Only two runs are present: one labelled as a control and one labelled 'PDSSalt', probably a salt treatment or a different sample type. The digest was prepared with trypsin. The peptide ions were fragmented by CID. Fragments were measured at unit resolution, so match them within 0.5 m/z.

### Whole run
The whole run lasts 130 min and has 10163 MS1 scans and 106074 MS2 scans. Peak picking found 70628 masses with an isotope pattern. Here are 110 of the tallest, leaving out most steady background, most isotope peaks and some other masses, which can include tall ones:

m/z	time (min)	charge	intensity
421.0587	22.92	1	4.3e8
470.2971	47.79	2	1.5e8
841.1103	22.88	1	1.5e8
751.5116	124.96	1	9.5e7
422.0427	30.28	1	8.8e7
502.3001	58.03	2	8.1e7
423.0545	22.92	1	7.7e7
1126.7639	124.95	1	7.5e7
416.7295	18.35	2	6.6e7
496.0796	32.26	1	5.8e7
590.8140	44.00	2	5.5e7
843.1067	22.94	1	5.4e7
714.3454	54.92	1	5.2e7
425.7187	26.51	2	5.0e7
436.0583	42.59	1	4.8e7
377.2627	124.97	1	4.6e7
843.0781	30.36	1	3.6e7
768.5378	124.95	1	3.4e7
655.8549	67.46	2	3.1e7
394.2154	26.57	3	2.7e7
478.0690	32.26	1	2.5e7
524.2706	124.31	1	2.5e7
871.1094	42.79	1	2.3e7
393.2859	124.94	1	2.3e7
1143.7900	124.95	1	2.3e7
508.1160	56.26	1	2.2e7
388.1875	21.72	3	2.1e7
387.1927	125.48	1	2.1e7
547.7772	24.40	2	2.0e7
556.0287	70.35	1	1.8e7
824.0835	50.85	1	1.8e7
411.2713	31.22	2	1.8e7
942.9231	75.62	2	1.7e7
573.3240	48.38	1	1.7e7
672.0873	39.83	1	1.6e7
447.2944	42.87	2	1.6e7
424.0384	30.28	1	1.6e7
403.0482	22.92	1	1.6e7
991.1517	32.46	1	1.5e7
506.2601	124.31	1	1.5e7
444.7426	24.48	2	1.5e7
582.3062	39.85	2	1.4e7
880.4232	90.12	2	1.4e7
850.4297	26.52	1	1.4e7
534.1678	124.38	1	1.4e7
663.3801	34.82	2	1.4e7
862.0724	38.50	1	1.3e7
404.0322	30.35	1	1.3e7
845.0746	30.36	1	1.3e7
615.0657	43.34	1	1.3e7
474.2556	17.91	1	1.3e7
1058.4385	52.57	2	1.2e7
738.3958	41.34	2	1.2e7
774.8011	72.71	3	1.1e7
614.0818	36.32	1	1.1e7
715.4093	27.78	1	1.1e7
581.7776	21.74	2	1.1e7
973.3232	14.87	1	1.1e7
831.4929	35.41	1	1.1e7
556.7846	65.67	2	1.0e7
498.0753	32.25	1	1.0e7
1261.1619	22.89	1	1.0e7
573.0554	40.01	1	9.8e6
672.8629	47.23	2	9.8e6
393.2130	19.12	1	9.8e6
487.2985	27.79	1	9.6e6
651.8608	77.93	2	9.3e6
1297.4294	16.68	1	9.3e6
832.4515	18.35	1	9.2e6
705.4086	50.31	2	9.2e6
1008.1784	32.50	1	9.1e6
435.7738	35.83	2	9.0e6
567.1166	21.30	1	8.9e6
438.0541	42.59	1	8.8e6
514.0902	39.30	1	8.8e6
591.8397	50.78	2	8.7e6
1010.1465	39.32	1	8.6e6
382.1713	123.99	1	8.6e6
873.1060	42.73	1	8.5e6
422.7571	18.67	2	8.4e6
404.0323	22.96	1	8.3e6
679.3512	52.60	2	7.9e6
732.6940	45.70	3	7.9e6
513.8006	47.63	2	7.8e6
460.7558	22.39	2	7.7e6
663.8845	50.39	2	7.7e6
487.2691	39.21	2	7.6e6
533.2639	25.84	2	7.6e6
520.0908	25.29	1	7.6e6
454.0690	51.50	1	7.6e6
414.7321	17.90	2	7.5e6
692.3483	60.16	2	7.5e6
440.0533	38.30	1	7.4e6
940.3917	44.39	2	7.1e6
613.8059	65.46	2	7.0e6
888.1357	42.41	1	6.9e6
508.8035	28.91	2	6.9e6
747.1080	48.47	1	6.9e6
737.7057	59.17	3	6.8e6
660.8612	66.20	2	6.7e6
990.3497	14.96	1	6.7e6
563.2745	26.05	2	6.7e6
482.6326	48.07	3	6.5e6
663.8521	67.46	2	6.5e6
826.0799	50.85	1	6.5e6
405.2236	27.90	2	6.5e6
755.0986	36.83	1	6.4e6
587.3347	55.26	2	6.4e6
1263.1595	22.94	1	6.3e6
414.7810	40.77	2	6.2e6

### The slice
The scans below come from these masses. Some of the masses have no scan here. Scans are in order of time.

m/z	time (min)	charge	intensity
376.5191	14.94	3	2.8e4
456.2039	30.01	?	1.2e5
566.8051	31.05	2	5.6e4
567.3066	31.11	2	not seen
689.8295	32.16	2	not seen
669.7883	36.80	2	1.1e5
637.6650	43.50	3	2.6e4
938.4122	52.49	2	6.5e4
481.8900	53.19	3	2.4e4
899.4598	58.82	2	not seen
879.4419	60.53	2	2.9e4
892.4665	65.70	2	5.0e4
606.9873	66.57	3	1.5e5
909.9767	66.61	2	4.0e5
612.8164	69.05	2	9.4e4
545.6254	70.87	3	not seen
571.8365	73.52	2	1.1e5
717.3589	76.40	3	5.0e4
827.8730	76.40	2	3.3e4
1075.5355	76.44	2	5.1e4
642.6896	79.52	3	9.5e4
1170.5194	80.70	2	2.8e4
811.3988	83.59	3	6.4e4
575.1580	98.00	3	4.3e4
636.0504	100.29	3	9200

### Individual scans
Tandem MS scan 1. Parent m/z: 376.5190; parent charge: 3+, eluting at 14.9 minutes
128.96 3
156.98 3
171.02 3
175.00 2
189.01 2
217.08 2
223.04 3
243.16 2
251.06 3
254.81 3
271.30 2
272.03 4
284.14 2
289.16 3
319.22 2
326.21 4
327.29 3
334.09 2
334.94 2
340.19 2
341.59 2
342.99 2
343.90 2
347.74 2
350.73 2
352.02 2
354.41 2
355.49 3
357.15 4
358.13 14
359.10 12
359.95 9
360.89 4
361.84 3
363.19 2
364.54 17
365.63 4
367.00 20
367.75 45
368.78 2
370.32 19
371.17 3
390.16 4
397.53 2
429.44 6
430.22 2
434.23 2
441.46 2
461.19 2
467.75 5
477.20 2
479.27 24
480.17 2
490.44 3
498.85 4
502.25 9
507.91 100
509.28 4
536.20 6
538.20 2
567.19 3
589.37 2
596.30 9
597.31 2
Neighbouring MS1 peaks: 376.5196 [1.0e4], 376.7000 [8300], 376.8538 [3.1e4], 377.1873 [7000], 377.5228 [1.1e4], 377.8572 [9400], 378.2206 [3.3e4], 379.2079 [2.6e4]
Candidates, best first: {"LGVHEDSTNR": "very strong, 99%"}
Annotated peaks: [(171.02, "b2"), (289.16, "y2"), (390.16, "y3"), (479.27, "y8^2"), (507.91, "y9^2"), (536.20, "b5")]

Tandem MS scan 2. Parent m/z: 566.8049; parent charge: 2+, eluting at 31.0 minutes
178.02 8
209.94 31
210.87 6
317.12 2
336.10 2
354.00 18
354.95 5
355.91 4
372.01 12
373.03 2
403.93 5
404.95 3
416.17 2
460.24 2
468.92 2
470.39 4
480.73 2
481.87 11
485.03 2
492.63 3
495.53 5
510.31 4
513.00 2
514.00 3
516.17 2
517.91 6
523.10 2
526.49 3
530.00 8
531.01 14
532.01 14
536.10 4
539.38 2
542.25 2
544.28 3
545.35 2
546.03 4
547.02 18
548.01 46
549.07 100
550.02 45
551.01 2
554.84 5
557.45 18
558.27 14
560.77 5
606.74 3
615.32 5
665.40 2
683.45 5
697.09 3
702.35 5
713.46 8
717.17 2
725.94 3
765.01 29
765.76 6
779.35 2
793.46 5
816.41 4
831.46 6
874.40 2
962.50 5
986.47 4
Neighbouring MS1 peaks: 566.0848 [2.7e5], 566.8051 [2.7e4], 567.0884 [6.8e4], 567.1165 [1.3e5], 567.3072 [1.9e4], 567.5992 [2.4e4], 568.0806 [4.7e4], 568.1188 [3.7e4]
Candidates, best first: {"AVMESGAAVAVK": "strong, 90%"}
Annotated peaks: [(317.12, "y3"), (481.87, "y10^2"), (531.01, "y11^2"), (615.32, "y7"), (702.35, "y8"), (717.17, "b8"), (816.41, "b9"), (831.46, "y9"), (962.50, "y10"), (986.47, "b11")]

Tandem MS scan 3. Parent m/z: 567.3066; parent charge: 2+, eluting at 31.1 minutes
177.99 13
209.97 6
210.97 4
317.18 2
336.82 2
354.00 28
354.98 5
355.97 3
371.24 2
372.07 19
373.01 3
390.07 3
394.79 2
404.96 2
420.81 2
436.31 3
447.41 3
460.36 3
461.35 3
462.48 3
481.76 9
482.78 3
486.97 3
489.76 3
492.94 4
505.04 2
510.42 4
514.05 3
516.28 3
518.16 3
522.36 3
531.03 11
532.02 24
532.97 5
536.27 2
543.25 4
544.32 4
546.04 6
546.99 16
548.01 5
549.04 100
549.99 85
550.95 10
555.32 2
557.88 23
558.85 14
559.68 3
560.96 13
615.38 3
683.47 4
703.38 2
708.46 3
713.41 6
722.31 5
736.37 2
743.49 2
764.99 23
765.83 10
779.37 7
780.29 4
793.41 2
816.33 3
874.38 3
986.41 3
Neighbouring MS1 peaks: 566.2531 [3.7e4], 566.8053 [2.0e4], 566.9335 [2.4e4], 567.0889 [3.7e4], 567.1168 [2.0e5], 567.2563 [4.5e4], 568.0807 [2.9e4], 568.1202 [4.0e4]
Candidates, best first: {"AVMESGAAVAVK with an M+1 precursor": "weak, 60%", "other": "weak, 40%"}
Annotated peaks: [(317.18, "y3"), (481.76, "y10^2"), (518.16, "b5"), (557.88, "p-18^2"), (615.38, "y7"), (816.33, "b9"), (986.41, "b11")]

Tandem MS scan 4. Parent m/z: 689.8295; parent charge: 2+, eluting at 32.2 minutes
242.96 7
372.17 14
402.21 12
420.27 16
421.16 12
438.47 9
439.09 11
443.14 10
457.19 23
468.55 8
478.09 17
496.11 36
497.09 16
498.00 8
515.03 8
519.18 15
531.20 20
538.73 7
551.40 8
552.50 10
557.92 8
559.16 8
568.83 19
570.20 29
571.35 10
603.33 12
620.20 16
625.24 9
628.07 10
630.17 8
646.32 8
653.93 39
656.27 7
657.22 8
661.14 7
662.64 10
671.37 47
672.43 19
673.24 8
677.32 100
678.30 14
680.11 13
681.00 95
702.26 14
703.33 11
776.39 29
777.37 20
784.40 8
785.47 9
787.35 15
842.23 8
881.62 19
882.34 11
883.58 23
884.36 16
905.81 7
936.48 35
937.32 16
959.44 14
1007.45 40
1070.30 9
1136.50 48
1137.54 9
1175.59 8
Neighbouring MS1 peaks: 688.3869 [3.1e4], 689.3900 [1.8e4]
Candidates, best first: {"LEEAC(+57.02)VGTVESGK": "very strong, 99%"}
Annotated peaks: [(242.96, "b2"), (372.17, "b3"), (402.21, "y4-18"), (420.27, "y4"), (443.14, "b4"), (468.55, "y9^2"), (519.18, "y5"), (568.83, "y11^2"), (603.33, "b5 or y6-17"), (620.20, "y6"), (677.32, "y7"), (678.30, "y7 iso1"), (681.00, "p-18^2"), (702.26, "b6"), (776.39, "y8"), (936.48, "y9"), (937.32, "y9 iso1"), (959.44, "b9"), (1007.45, "y10"), (1136.50, "y11"), (1137.54, "y11 iso1"), (1175.59, "b11")]

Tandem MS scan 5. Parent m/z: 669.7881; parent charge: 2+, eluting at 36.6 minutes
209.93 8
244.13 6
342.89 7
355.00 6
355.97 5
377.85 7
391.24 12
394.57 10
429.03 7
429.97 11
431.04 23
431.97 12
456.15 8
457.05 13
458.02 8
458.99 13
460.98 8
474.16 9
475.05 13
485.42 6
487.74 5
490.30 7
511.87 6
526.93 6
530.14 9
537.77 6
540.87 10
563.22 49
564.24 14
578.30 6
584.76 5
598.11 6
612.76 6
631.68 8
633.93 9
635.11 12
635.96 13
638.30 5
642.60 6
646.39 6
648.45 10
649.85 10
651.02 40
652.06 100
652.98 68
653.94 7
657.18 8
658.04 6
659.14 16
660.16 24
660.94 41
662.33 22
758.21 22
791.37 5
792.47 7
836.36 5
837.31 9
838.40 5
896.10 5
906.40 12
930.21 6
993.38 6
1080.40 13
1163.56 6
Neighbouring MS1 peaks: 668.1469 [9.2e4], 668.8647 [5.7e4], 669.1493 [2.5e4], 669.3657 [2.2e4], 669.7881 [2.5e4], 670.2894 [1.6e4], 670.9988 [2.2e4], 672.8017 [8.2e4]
Candidates, best first: {"EESSDEVGDFPK": "very strong, 99%"}
Annotated peaks: [(244.13, "y2"), (391.24, "y3"), (530.14, "b5-18"), (540.87, "y10^2"), (563.22, "y5"), (564.24, "y5 iso1"), (659.14, "b6-18"), (660.94, "p-18^2"), (662.33, "y6"), (758.21, "b7-18"), (791.37, "y7"), (906.40, "y8"), (993.38, "y9"), (1080.40, "y10")]

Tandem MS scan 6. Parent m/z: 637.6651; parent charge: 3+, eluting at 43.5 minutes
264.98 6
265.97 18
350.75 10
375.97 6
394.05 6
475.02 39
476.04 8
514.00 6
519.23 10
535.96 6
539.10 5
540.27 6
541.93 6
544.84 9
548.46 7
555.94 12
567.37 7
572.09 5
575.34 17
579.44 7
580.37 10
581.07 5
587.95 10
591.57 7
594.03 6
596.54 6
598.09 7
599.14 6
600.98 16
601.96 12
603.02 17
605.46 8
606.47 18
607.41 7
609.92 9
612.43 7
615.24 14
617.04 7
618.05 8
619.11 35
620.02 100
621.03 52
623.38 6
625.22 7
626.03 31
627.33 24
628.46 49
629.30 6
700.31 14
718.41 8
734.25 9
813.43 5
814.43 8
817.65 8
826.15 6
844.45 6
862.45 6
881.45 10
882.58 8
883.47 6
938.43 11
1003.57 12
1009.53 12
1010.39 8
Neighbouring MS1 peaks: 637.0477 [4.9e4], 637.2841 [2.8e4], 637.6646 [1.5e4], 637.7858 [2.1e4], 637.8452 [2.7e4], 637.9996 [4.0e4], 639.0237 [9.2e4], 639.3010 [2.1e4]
Candidates, best first: {"EGKPVDTLEGANPASLANK": "very strong, 98%"}
Annotated peaks: [(350.75, "y7^2"), (394.05, "b4-18"), (535.96, "y11^2"), (603.02, "y6"), (606.47, "b12^2"), (626.03, "b6"), (700.31, "y7"), (734.25, "b15^2"), (814.43, "y8")]

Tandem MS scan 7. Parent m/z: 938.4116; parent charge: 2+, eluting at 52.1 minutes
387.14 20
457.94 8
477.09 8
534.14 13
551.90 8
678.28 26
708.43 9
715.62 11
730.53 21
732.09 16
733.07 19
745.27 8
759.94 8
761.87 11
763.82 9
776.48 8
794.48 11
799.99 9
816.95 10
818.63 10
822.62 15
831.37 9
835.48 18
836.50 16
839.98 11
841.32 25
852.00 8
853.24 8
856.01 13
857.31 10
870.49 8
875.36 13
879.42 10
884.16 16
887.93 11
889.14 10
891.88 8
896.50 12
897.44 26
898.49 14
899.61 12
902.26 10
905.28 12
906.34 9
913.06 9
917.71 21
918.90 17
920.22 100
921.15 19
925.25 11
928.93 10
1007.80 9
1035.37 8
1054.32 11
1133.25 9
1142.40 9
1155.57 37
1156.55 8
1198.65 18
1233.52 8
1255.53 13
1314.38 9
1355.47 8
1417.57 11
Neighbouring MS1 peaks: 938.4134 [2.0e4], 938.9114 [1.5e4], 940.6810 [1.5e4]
Candidates, best first: {"GTSDC(+57.02)TVTNVYGSFPDR": "very strong, 99%"}
Annotated peaks: [(387.14, "y3"), (534.14, "y4"), (678.28, "y6"), (841.32, "y7"), (1035.37, "b10"), (1155.57, "y10"), (1156.55, "y10 iso1"), (1255.53, "b12")]

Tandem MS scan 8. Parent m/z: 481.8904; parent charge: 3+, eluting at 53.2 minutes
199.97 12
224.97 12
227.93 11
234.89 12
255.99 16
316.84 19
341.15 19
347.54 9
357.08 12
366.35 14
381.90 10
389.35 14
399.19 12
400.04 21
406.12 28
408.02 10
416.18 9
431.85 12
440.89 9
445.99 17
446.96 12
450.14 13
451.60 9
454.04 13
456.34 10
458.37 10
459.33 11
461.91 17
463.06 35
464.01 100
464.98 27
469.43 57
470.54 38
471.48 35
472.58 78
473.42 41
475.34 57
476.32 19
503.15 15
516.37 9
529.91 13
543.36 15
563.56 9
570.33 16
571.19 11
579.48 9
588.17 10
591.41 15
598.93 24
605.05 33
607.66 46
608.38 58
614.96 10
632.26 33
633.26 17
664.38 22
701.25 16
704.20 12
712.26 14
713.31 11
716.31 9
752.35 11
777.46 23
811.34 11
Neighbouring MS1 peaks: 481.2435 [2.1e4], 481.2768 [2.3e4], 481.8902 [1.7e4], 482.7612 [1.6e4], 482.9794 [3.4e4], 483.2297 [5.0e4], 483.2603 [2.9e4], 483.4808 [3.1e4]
Candidates, best first: {"SFGFDSAVEEAQR with an M+1 precursor": "very weak, 30%", "other": "moderate, 70%"}
Annotated peaks: [(366.35, "y6^2"), (406.12, "b8^2"), (503.15, "y4 or y9^2"), (605.05, "y11^2"), (632.26, "y5"), (633.26, "y5 iso1"), (712.26, "b7"), (811.34, "b8")]

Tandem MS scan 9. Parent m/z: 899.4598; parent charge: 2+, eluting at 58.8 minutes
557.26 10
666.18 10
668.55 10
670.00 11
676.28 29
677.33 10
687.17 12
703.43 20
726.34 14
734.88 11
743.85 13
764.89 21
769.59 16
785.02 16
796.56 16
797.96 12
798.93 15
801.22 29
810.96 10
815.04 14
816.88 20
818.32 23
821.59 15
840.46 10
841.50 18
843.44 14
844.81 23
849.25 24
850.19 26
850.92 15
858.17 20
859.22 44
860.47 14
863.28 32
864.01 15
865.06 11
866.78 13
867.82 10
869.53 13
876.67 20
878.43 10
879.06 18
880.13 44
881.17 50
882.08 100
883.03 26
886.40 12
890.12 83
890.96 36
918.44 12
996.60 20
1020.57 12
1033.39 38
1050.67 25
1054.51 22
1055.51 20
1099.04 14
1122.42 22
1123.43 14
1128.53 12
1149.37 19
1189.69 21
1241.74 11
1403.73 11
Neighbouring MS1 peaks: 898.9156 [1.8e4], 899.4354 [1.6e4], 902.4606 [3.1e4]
Candidates, best first: {"HAADTLGVDLEPLYQR": "strong, 90%"}
Annotated peaks: [(666.18, "b7"), (676.28, "y5"), (677.33, "y5 iso1"), (880.13, "b9"), (890.12, "p-18^2"), (918.44, "y7"), (1033.39, "y8"), (1122.42, "b11"), (1123.43, "b11 iso1"), (1189.69, "y10"), (1403.73, "y12")]

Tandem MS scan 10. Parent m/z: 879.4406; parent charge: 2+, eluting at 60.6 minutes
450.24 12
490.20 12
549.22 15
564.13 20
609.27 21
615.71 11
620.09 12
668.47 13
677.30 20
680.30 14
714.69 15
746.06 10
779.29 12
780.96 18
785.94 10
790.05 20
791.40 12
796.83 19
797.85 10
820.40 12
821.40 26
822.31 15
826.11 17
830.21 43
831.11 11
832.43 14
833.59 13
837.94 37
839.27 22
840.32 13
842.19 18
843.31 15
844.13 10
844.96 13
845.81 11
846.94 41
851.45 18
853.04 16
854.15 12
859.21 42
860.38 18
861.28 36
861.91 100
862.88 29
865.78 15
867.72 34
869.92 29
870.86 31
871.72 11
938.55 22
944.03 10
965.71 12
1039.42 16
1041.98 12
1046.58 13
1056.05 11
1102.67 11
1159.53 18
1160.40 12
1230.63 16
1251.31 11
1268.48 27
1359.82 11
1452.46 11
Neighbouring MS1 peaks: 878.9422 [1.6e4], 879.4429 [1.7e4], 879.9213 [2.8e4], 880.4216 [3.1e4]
Candidates, best first: {"DALVQAGGPHFDVAFGR with an M+1 precursor": "moderate, 70%", "other": "very weak, 30%"}
Annotated peaks: [(450.24, "y4"), (549.22, "y5"), (785.94, "y15^2"), (791.40, "b9-18"), (821.40, "y16^2"), (869.92, "p-18^2"), (870.86, "p-17^2"), (1102.67, "y10"), (1159.53, "y11"), (1160.40, "y11 iso1"), (1230.63, "y12")]

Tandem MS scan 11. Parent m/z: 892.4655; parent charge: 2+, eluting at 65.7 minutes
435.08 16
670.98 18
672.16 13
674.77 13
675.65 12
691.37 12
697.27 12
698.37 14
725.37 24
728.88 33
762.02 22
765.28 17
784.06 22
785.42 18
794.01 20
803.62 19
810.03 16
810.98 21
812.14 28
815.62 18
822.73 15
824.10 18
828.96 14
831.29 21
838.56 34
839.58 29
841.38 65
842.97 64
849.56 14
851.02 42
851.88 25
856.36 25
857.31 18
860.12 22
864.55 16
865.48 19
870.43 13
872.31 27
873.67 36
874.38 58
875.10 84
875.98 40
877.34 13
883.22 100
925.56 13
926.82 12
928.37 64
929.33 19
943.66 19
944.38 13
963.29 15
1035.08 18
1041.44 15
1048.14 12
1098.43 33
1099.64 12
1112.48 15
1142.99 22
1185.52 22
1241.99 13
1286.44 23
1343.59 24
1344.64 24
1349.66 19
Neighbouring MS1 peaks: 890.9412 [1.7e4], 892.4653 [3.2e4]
Candidates, best first: {"ITLIGTSGISGSYVEMR": "very strong, 99%"}
Annotated peaks: [(435.08, "y3"), (697.27, "y5"), (725.37, "b8-18"), (728.88, "y14^2"), (785.42, "y15^2"), (841.38, "y7"), (856.36, "b9"), (883.22, "p-18^2"), (925.56, "b10-18"), (928.37, "y8"), (929.33, "y8 iso1"), (1041.44, "y9"), (1098.43, "y10"), (1185.52, "y11"), (1286.44, "y12"), (1343.59, "y13"), (1344.64, "y13 iso1"), (1349.66, "b14")]

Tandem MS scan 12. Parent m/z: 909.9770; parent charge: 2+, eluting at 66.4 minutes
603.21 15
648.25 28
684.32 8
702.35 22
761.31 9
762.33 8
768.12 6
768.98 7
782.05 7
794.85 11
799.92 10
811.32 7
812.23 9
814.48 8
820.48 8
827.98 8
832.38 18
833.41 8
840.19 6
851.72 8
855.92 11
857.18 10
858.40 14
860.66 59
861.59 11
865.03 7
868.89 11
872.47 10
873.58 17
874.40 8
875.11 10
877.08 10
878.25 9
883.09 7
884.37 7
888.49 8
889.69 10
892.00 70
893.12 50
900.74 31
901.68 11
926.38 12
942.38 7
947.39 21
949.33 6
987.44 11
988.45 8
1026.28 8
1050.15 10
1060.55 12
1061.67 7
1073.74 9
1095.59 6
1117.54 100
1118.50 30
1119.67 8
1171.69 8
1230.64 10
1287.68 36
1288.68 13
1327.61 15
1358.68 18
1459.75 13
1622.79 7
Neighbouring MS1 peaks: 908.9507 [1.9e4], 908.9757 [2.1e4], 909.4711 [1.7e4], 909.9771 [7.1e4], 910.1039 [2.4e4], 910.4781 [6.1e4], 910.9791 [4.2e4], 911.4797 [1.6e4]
Candidates, best first: {"VPYTAGIGLDAIGVETDK": "very strong, 99%"}
Annotated peaks: [(648.25, "y6"), (684.32, "b7-18"), (702.35, "b7"), (761.31, "y7"), (814.48, "y8-18"), (832.38, "y8"), (833.41, "y8 iso1"), (860.66, "y17^2"), (872.47, "b9"), (900.74, "p-18^2"), (947.39, "y9"), (987.44, "b10"), (988.45, "b10 iso1"), (1060.55, "y10"), (1061.67, "y10 iso1"), (1117.54, "y11"), (1118.50, "y11 iso1"), (1171.69, "b12"), (1230.64, "y12"), (1287.68, "y13"), (1288.68, "y13 iso1"), (1327.61, "b14"), (1358.68, "y14"), (1459.75, "y15"), (1622.79, "y16")]

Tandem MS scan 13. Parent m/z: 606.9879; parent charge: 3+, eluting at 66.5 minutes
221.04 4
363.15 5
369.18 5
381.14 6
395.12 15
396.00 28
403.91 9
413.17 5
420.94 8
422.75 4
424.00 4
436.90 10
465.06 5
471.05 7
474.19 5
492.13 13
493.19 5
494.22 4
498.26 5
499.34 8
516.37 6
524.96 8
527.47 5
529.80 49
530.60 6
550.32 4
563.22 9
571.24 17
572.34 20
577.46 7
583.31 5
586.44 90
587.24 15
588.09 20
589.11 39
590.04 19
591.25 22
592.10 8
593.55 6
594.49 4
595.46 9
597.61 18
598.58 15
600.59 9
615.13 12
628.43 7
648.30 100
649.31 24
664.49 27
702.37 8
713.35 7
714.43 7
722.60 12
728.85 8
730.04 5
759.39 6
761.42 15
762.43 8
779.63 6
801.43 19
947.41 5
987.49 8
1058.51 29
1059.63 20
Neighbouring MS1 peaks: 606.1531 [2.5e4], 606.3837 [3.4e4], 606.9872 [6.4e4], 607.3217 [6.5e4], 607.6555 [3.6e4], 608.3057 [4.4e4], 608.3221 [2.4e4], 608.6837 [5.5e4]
Same neutral mass as scan 12, in a different charge state and at about the same time. Shared peaks include that scan's b7, b10, y6, y7 and y9.
Candidates, best first: {"VPYTAGIGLDAIGVETDK": "very strong, 99%"}
Annotated peaks: [(363.15, "y3"), (381.14, "y7^2"), (436.90, "b9^2"), (492.13, "y4"), (493.19, "y4 iso1"), (529.80, "b11^2"), (571.24, "b6-18"), (586.44, "b12^2"), (589.11, "b6"), (590.04, "b6 iso1"), (591.25, "y5"), (592.10, "y5 iso1"), (615.13, "b13^2"), (648.30, "y6"), (649.31, "y6 iso1"), (664.49, "b14^2"), (702.37, "b7"), (728.85, "b15^2"), (759.39, "b8"), (761.42, "y7"), (762.43, "y7 iso1"), (947.41, "y9"), (987.49, "b10"), (1058.51, "b11"), (1059.63, "b11 iso1")]

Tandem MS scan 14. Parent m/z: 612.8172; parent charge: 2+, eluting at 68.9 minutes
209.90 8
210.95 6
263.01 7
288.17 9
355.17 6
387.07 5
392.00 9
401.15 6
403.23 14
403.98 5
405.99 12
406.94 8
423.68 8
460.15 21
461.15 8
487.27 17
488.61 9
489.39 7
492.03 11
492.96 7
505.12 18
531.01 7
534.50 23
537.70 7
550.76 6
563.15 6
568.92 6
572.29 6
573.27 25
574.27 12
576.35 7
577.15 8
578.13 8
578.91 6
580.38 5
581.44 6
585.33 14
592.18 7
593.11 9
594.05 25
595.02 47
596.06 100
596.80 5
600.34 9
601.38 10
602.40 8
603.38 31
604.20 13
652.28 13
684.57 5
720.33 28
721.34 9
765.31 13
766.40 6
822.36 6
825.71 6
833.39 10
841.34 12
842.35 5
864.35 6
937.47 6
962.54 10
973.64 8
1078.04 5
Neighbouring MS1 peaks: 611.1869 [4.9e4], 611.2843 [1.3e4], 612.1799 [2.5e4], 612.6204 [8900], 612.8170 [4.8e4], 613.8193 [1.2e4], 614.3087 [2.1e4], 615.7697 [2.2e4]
Candidates, best first: {"FDELFIGDIR": "very strong, 99%"}
Annotated peaks: [(263.01, "b2"), (288.17, "y2"), (392.00, "b3"), (403.23, "y3"), (460.15, "y4"), (461.15, "y4 iso1"), (487.27, "b4-18"), (505.12, "b4"), (573.27, "y5"), (574.27, "y5 iso1"), (603.38, "p-18^2"), (652.28, "b5"), (720.33, "y6"), (721.34, "y6 iso1"), (765.31, "b6"), (766.40, "b6 iso1"), (822.36, "b7"), (833.39, "y7"), (937.47, "b8"), (962.54, "y8")]

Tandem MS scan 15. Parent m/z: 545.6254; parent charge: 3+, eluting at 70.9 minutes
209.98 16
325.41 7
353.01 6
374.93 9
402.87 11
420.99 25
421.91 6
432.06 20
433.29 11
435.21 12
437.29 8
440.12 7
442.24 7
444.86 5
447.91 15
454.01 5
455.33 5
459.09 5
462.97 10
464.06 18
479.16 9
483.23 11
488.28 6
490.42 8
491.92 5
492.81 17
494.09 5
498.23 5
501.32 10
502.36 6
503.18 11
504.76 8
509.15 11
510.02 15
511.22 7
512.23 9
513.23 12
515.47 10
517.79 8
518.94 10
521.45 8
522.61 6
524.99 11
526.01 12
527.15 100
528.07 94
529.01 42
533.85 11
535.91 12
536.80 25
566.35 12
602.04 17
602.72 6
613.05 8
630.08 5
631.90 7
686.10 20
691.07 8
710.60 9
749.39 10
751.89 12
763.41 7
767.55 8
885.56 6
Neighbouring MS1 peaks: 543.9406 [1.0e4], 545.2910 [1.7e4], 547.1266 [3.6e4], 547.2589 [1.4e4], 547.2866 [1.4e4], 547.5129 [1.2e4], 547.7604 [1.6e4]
Candidates, best first: {"TIESFPPIVFAGEAR with an M+1 precursor": "strong, 85%", "other": "very weak, 15%"}
Annotated peaks: [(432.06, "y8^2 or y4"), (492.81, "b9^2"), (503.18, "y5"), (566.35, "b10^2"), (602.04, "b11^2"), (686.10, "b13-18^2"), (710.60, "y13^2"), (749.39, "y7"), (885.56, "b8")]

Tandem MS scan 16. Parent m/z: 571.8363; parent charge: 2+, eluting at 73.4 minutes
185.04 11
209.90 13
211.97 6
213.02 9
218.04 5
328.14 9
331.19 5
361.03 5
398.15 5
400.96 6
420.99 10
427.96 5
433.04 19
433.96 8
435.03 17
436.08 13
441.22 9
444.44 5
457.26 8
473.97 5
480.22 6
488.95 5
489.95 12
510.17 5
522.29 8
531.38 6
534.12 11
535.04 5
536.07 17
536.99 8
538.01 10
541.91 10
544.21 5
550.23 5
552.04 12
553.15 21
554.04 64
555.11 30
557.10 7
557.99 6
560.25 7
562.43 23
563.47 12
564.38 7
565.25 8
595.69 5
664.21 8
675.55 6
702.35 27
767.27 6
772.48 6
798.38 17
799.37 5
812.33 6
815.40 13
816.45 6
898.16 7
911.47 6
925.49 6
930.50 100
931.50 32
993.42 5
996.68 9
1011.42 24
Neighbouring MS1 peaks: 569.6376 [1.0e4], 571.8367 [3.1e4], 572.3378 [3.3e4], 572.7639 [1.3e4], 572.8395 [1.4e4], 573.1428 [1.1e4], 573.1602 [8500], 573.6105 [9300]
Candidates, best first: {"VLDLEELLAK": "very strong, 99%"}
Annotated peaks: [(185.04, "a2"), (213.02, "b2"), (218.04, "y2"), (328.14, "b3"), (331.19, "y3"), (441.22, "b4"), (522.29, "y9^2"), (702.35, "y6"), (798.38, "y7-17"), (799.37, "y7-17 iso1"), (812.33, "b7"), (815.40, "y7"), (816.45, "y7 iso1"), (925.49, "b8"), (930.50, "y8"), (931.50, "y8 iso1")]

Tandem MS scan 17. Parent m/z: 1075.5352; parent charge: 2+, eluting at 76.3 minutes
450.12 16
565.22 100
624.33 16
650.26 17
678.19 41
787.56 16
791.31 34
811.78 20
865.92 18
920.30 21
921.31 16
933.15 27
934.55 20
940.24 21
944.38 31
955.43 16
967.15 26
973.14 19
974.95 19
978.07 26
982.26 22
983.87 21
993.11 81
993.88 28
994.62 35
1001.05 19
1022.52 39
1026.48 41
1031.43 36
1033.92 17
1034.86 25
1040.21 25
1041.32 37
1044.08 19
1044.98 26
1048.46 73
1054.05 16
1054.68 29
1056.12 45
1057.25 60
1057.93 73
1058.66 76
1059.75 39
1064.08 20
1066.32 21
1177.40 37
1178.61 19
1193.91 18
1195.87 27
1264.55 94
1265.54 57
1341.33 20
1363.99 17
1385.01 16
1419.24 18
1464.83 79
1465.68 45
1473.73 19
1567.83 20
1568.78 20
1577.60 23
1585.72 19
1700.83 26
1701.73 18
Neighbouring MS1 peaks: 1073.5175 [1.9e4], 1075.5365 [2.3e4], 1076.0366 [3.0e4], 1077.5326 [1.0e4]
Candidates, best first: {"ITTGSLLSLSEQELIDC(+57.02)DR": "very strong, 99%"}
Annotated peaks: [(450.12, "y3"), (565.22, "y4"), (678.19, "y5"), (791.31, "y6"), (920.30, "y7"), (1031.43, "y8-17"), (1048.46, "y8"), (1066.32, "p-18^2"), (1177.40, "y9"), (1264.55, "y10"), (1265.54, "y10 iso1"), (1464.83, "y12"), (1465.68, "y12 iso1"), (1567.83, "b15-18"), (1568.78, "b15-18 iso1"), (1577.60, "y13"), (1585.72, "b15"), (1700.83, "b16"), (1701.73, "b16 iso1")]

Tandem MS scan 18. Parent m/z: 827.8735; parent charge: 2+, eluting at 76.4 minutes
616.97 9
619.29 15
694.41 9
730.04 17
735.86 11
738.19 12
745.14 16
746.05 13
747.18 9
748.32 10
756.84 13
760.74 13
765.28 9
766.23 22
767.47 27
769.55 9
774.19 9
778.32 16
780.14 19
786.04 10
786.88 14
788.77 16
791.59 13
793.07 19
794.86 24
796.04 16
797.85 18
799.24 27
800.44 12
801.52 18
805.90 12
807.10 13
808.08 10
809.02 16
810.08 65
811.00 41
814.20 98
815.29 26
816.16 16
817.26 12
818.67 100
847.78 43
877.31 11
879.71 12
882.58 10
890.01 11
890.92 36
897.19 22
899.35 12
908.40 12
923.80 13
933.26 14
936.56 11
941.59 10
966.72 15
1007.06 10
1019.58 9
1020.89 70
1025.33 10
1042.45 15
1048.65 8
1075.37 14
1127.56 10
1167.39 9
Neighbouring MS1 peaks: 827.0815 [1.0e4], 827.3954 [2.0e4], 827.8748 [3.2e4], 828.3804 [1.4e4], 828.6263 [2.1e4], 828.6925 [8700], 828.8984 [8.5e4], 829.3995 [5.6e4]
Candidates, best first: unassigned

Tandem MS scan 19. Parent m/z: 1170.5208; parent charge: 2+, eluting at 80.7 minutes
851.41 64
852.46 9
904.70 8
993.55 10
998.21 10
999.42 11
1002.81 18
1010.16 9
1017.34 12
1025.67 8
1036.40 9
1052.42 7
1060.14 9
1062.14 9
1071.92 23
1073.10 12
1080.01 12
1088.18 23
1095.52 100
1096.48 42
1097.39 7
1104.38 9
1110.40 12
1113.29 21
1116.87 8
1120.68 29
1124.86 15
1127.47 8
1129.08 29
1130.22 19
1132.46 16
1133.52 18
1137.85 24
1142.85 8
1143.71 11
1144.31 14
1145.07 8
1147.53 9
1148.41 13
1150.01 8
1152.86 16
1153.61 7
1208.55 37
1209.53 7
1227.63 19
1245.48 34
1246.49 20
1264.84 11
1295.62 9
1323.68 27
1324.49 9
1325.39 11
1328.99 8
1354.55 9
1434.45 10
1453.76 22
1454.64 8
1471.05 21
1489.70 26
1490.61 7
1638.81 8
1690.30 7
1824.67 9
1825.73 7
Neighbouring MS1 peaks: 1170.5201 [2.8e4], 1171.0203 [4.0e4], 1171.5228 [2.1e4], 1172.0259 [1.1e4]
Candidates, best first: {"GVDIMEGDAEDLPFPTDTFDR": "strong, 90%"}
Annotated peaks: [(851.41, "y7"), (852.46, "y7 iso1"), (999.42, "b10-18"), (1017.34, "b10"), (1095.52, "y9"), (1096.48, "y9 iso1"), (1132.46, "b11"), (1208.55, "y10"), (1209.53, "y10 iso1"), (1227.63, "b12-18"), (1245.48, "b12"), (1246.49, "b12 iso1"), (1323.68, "y11"), (1324.49, "y11 iso1"), (1489.70, "b14"), (1490.61, "b14 iso1"), (1638.81, "y14"), (1824.67, "y16"), (1825.73, "y16 iso1")]

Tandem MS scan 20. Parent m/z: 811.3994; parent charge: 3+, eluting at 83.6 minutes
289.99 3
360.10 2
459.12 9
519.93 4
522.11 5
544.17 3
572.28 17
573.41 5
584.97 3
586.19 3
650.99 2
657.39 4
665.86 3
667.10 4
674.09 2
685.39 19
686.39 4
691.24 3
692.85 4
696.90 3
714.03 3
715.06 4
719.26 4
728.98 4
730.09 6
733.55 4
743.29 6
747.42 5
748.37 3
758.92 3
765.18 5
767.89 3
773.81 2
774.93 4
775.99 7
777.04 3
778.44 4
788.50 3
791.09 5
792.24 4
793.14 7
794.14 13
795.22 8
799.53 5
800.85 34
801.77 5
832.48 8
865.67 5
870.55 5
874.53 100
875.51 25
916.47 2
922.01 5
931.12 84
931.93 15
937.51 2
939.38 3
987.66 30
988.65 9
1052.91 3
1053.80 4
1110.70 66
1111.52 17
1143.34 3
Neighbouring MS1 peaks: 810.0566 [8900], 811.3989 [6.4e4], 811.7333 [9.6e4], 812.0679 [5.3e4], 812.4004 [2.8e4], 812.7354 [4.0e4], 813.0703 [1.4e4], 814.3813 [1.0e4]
Candidates, best first: {"VIDMLLFN(+0.98)GMEELNNITEHAK": "strong, 90%"}
Annotated peaks: [(459.12, "b4"), (572.28, "b5"), (573.41, "b5 iso1"), (584.97, "y10^2"), (685.39, "b6"), (686.39, "b6 iso1"), (715.06, "y12^2"), (800.85, "y14^2"), (832.48, "b7"), (874.53, "y15^2"), (931.12, "y16^2"), (987.66, "y17^2"), (1110.70, "y19^2")]

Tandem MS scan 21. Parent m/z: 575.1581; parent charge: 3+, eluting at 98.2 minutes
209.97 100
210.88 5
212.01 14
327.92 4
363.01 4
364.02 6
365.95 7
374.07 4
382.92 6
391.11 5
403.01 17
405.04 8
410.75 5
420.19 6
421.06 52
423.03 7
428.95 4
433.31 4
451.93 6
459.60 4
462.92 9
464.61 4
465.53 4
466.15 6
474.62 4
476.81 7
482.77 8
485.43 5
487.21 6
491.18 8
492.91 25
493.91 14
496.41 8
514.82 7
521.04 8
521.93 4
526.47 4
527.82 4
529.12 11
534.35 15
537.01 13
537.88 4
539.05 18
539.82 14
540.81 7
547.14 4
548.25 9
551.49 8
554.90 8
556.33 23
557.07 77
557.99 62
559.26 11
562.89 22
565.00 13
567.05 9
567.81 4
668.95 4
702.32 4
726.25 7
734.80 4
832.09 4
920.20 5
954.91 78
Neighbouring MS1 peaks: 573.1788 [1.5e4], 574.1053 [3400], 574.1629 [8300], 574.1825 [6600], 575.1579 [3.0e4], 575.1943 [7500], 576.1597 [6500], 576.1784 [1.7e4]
Candidates, best first: no peptide assigned

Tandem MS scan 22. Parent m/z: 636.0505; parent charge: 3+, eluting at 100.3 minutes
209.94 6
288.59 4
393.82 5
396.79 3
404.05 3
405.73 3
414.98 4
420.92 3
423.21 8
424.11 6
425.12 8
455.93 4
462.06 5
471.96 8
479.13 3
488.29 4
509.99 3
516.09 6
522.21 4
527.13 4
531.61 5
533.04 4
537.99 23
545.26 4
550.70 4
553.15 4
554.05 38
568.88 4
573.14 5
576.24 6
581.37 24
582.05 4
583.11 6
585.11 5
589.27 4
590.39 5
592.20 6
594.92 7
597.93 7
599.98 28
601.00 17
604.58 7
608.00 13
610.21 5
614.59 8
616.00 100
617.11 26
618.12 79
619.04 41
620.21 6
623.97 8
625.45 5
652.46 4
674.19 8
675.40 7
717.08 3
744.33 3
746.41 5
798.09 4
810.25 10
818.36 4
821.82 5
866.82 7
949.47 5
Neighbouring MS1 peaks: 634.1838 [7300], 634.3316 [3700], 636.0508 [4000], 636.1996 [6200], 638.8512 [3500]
Candidates, best first: {"LPTLPNSLLLVAASDLLR": "very strong, 99%"}
Annotated peaks: [(425.12, "b4"), (516.09, "y4"), (522.21, "b5"), (581.37, "b11^2"), (608.00, "b12-18^2"), (618.12, "b6-18"), (619.04, "b6-18 iso1"), (674.19, "y6"), (810.25, "b16^2"), (818.36, "b8-18"), (949.47, "b9")]

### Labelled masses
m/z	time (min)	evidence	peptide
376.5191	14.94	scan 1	LGVHEDSTNR
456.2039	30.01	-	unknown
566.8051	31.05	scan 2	AVMESGAAVAVK
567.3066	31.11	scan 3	AVMESGAAVAVK with an M+1 precursor (uncertain)
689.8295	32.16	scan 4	LEEAC(+57.02)VGTVESGK
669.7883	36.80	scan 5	EESSDEVGDFPK
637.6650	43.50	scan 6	EGKPVDTLEGANPASLANK
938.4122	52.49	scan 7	GTSDC(+57.02)TVTNVYGSFPDR
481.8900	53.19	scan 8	SFGFDSAVEEAQR with an M+1 precursor (only a guess)
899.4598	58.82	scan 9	HAADTLGVDLEPLYQR
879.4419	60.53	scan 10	DALVQAGGPHFDVAFGR with an M+1 precursor (uncertain)
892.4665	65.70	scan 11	ITLIGTSGISGSYVEMR
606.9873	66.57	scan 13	VPYTAGIGLDAIGVETDK
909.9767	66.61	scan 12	VPYTAGIGLDAIGVETDK
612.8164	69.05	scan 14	FDELFIGDIR
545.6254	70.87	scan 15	TIESFPPIVFAGEAR with an M+1 precursor
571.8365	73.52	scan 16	VLDLEELLAK
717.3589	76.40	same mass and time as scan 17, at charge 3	ITTGSLLSLSEQELIDC(+57.02)DR
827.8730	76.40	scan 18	unknown
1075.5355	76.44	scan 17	ITTGSLLSLSEQELIDC(+57.02)DR
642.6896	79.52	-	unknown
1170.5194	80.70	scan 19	GVDIMEGDAEDLPFPTDTFDR
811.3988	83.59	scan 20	VIDMLLFN(+0.98)GMEELNNITEHAK
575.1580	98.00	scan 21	unknown
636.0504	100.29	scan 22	LPTLPNSLLLVAASDLLR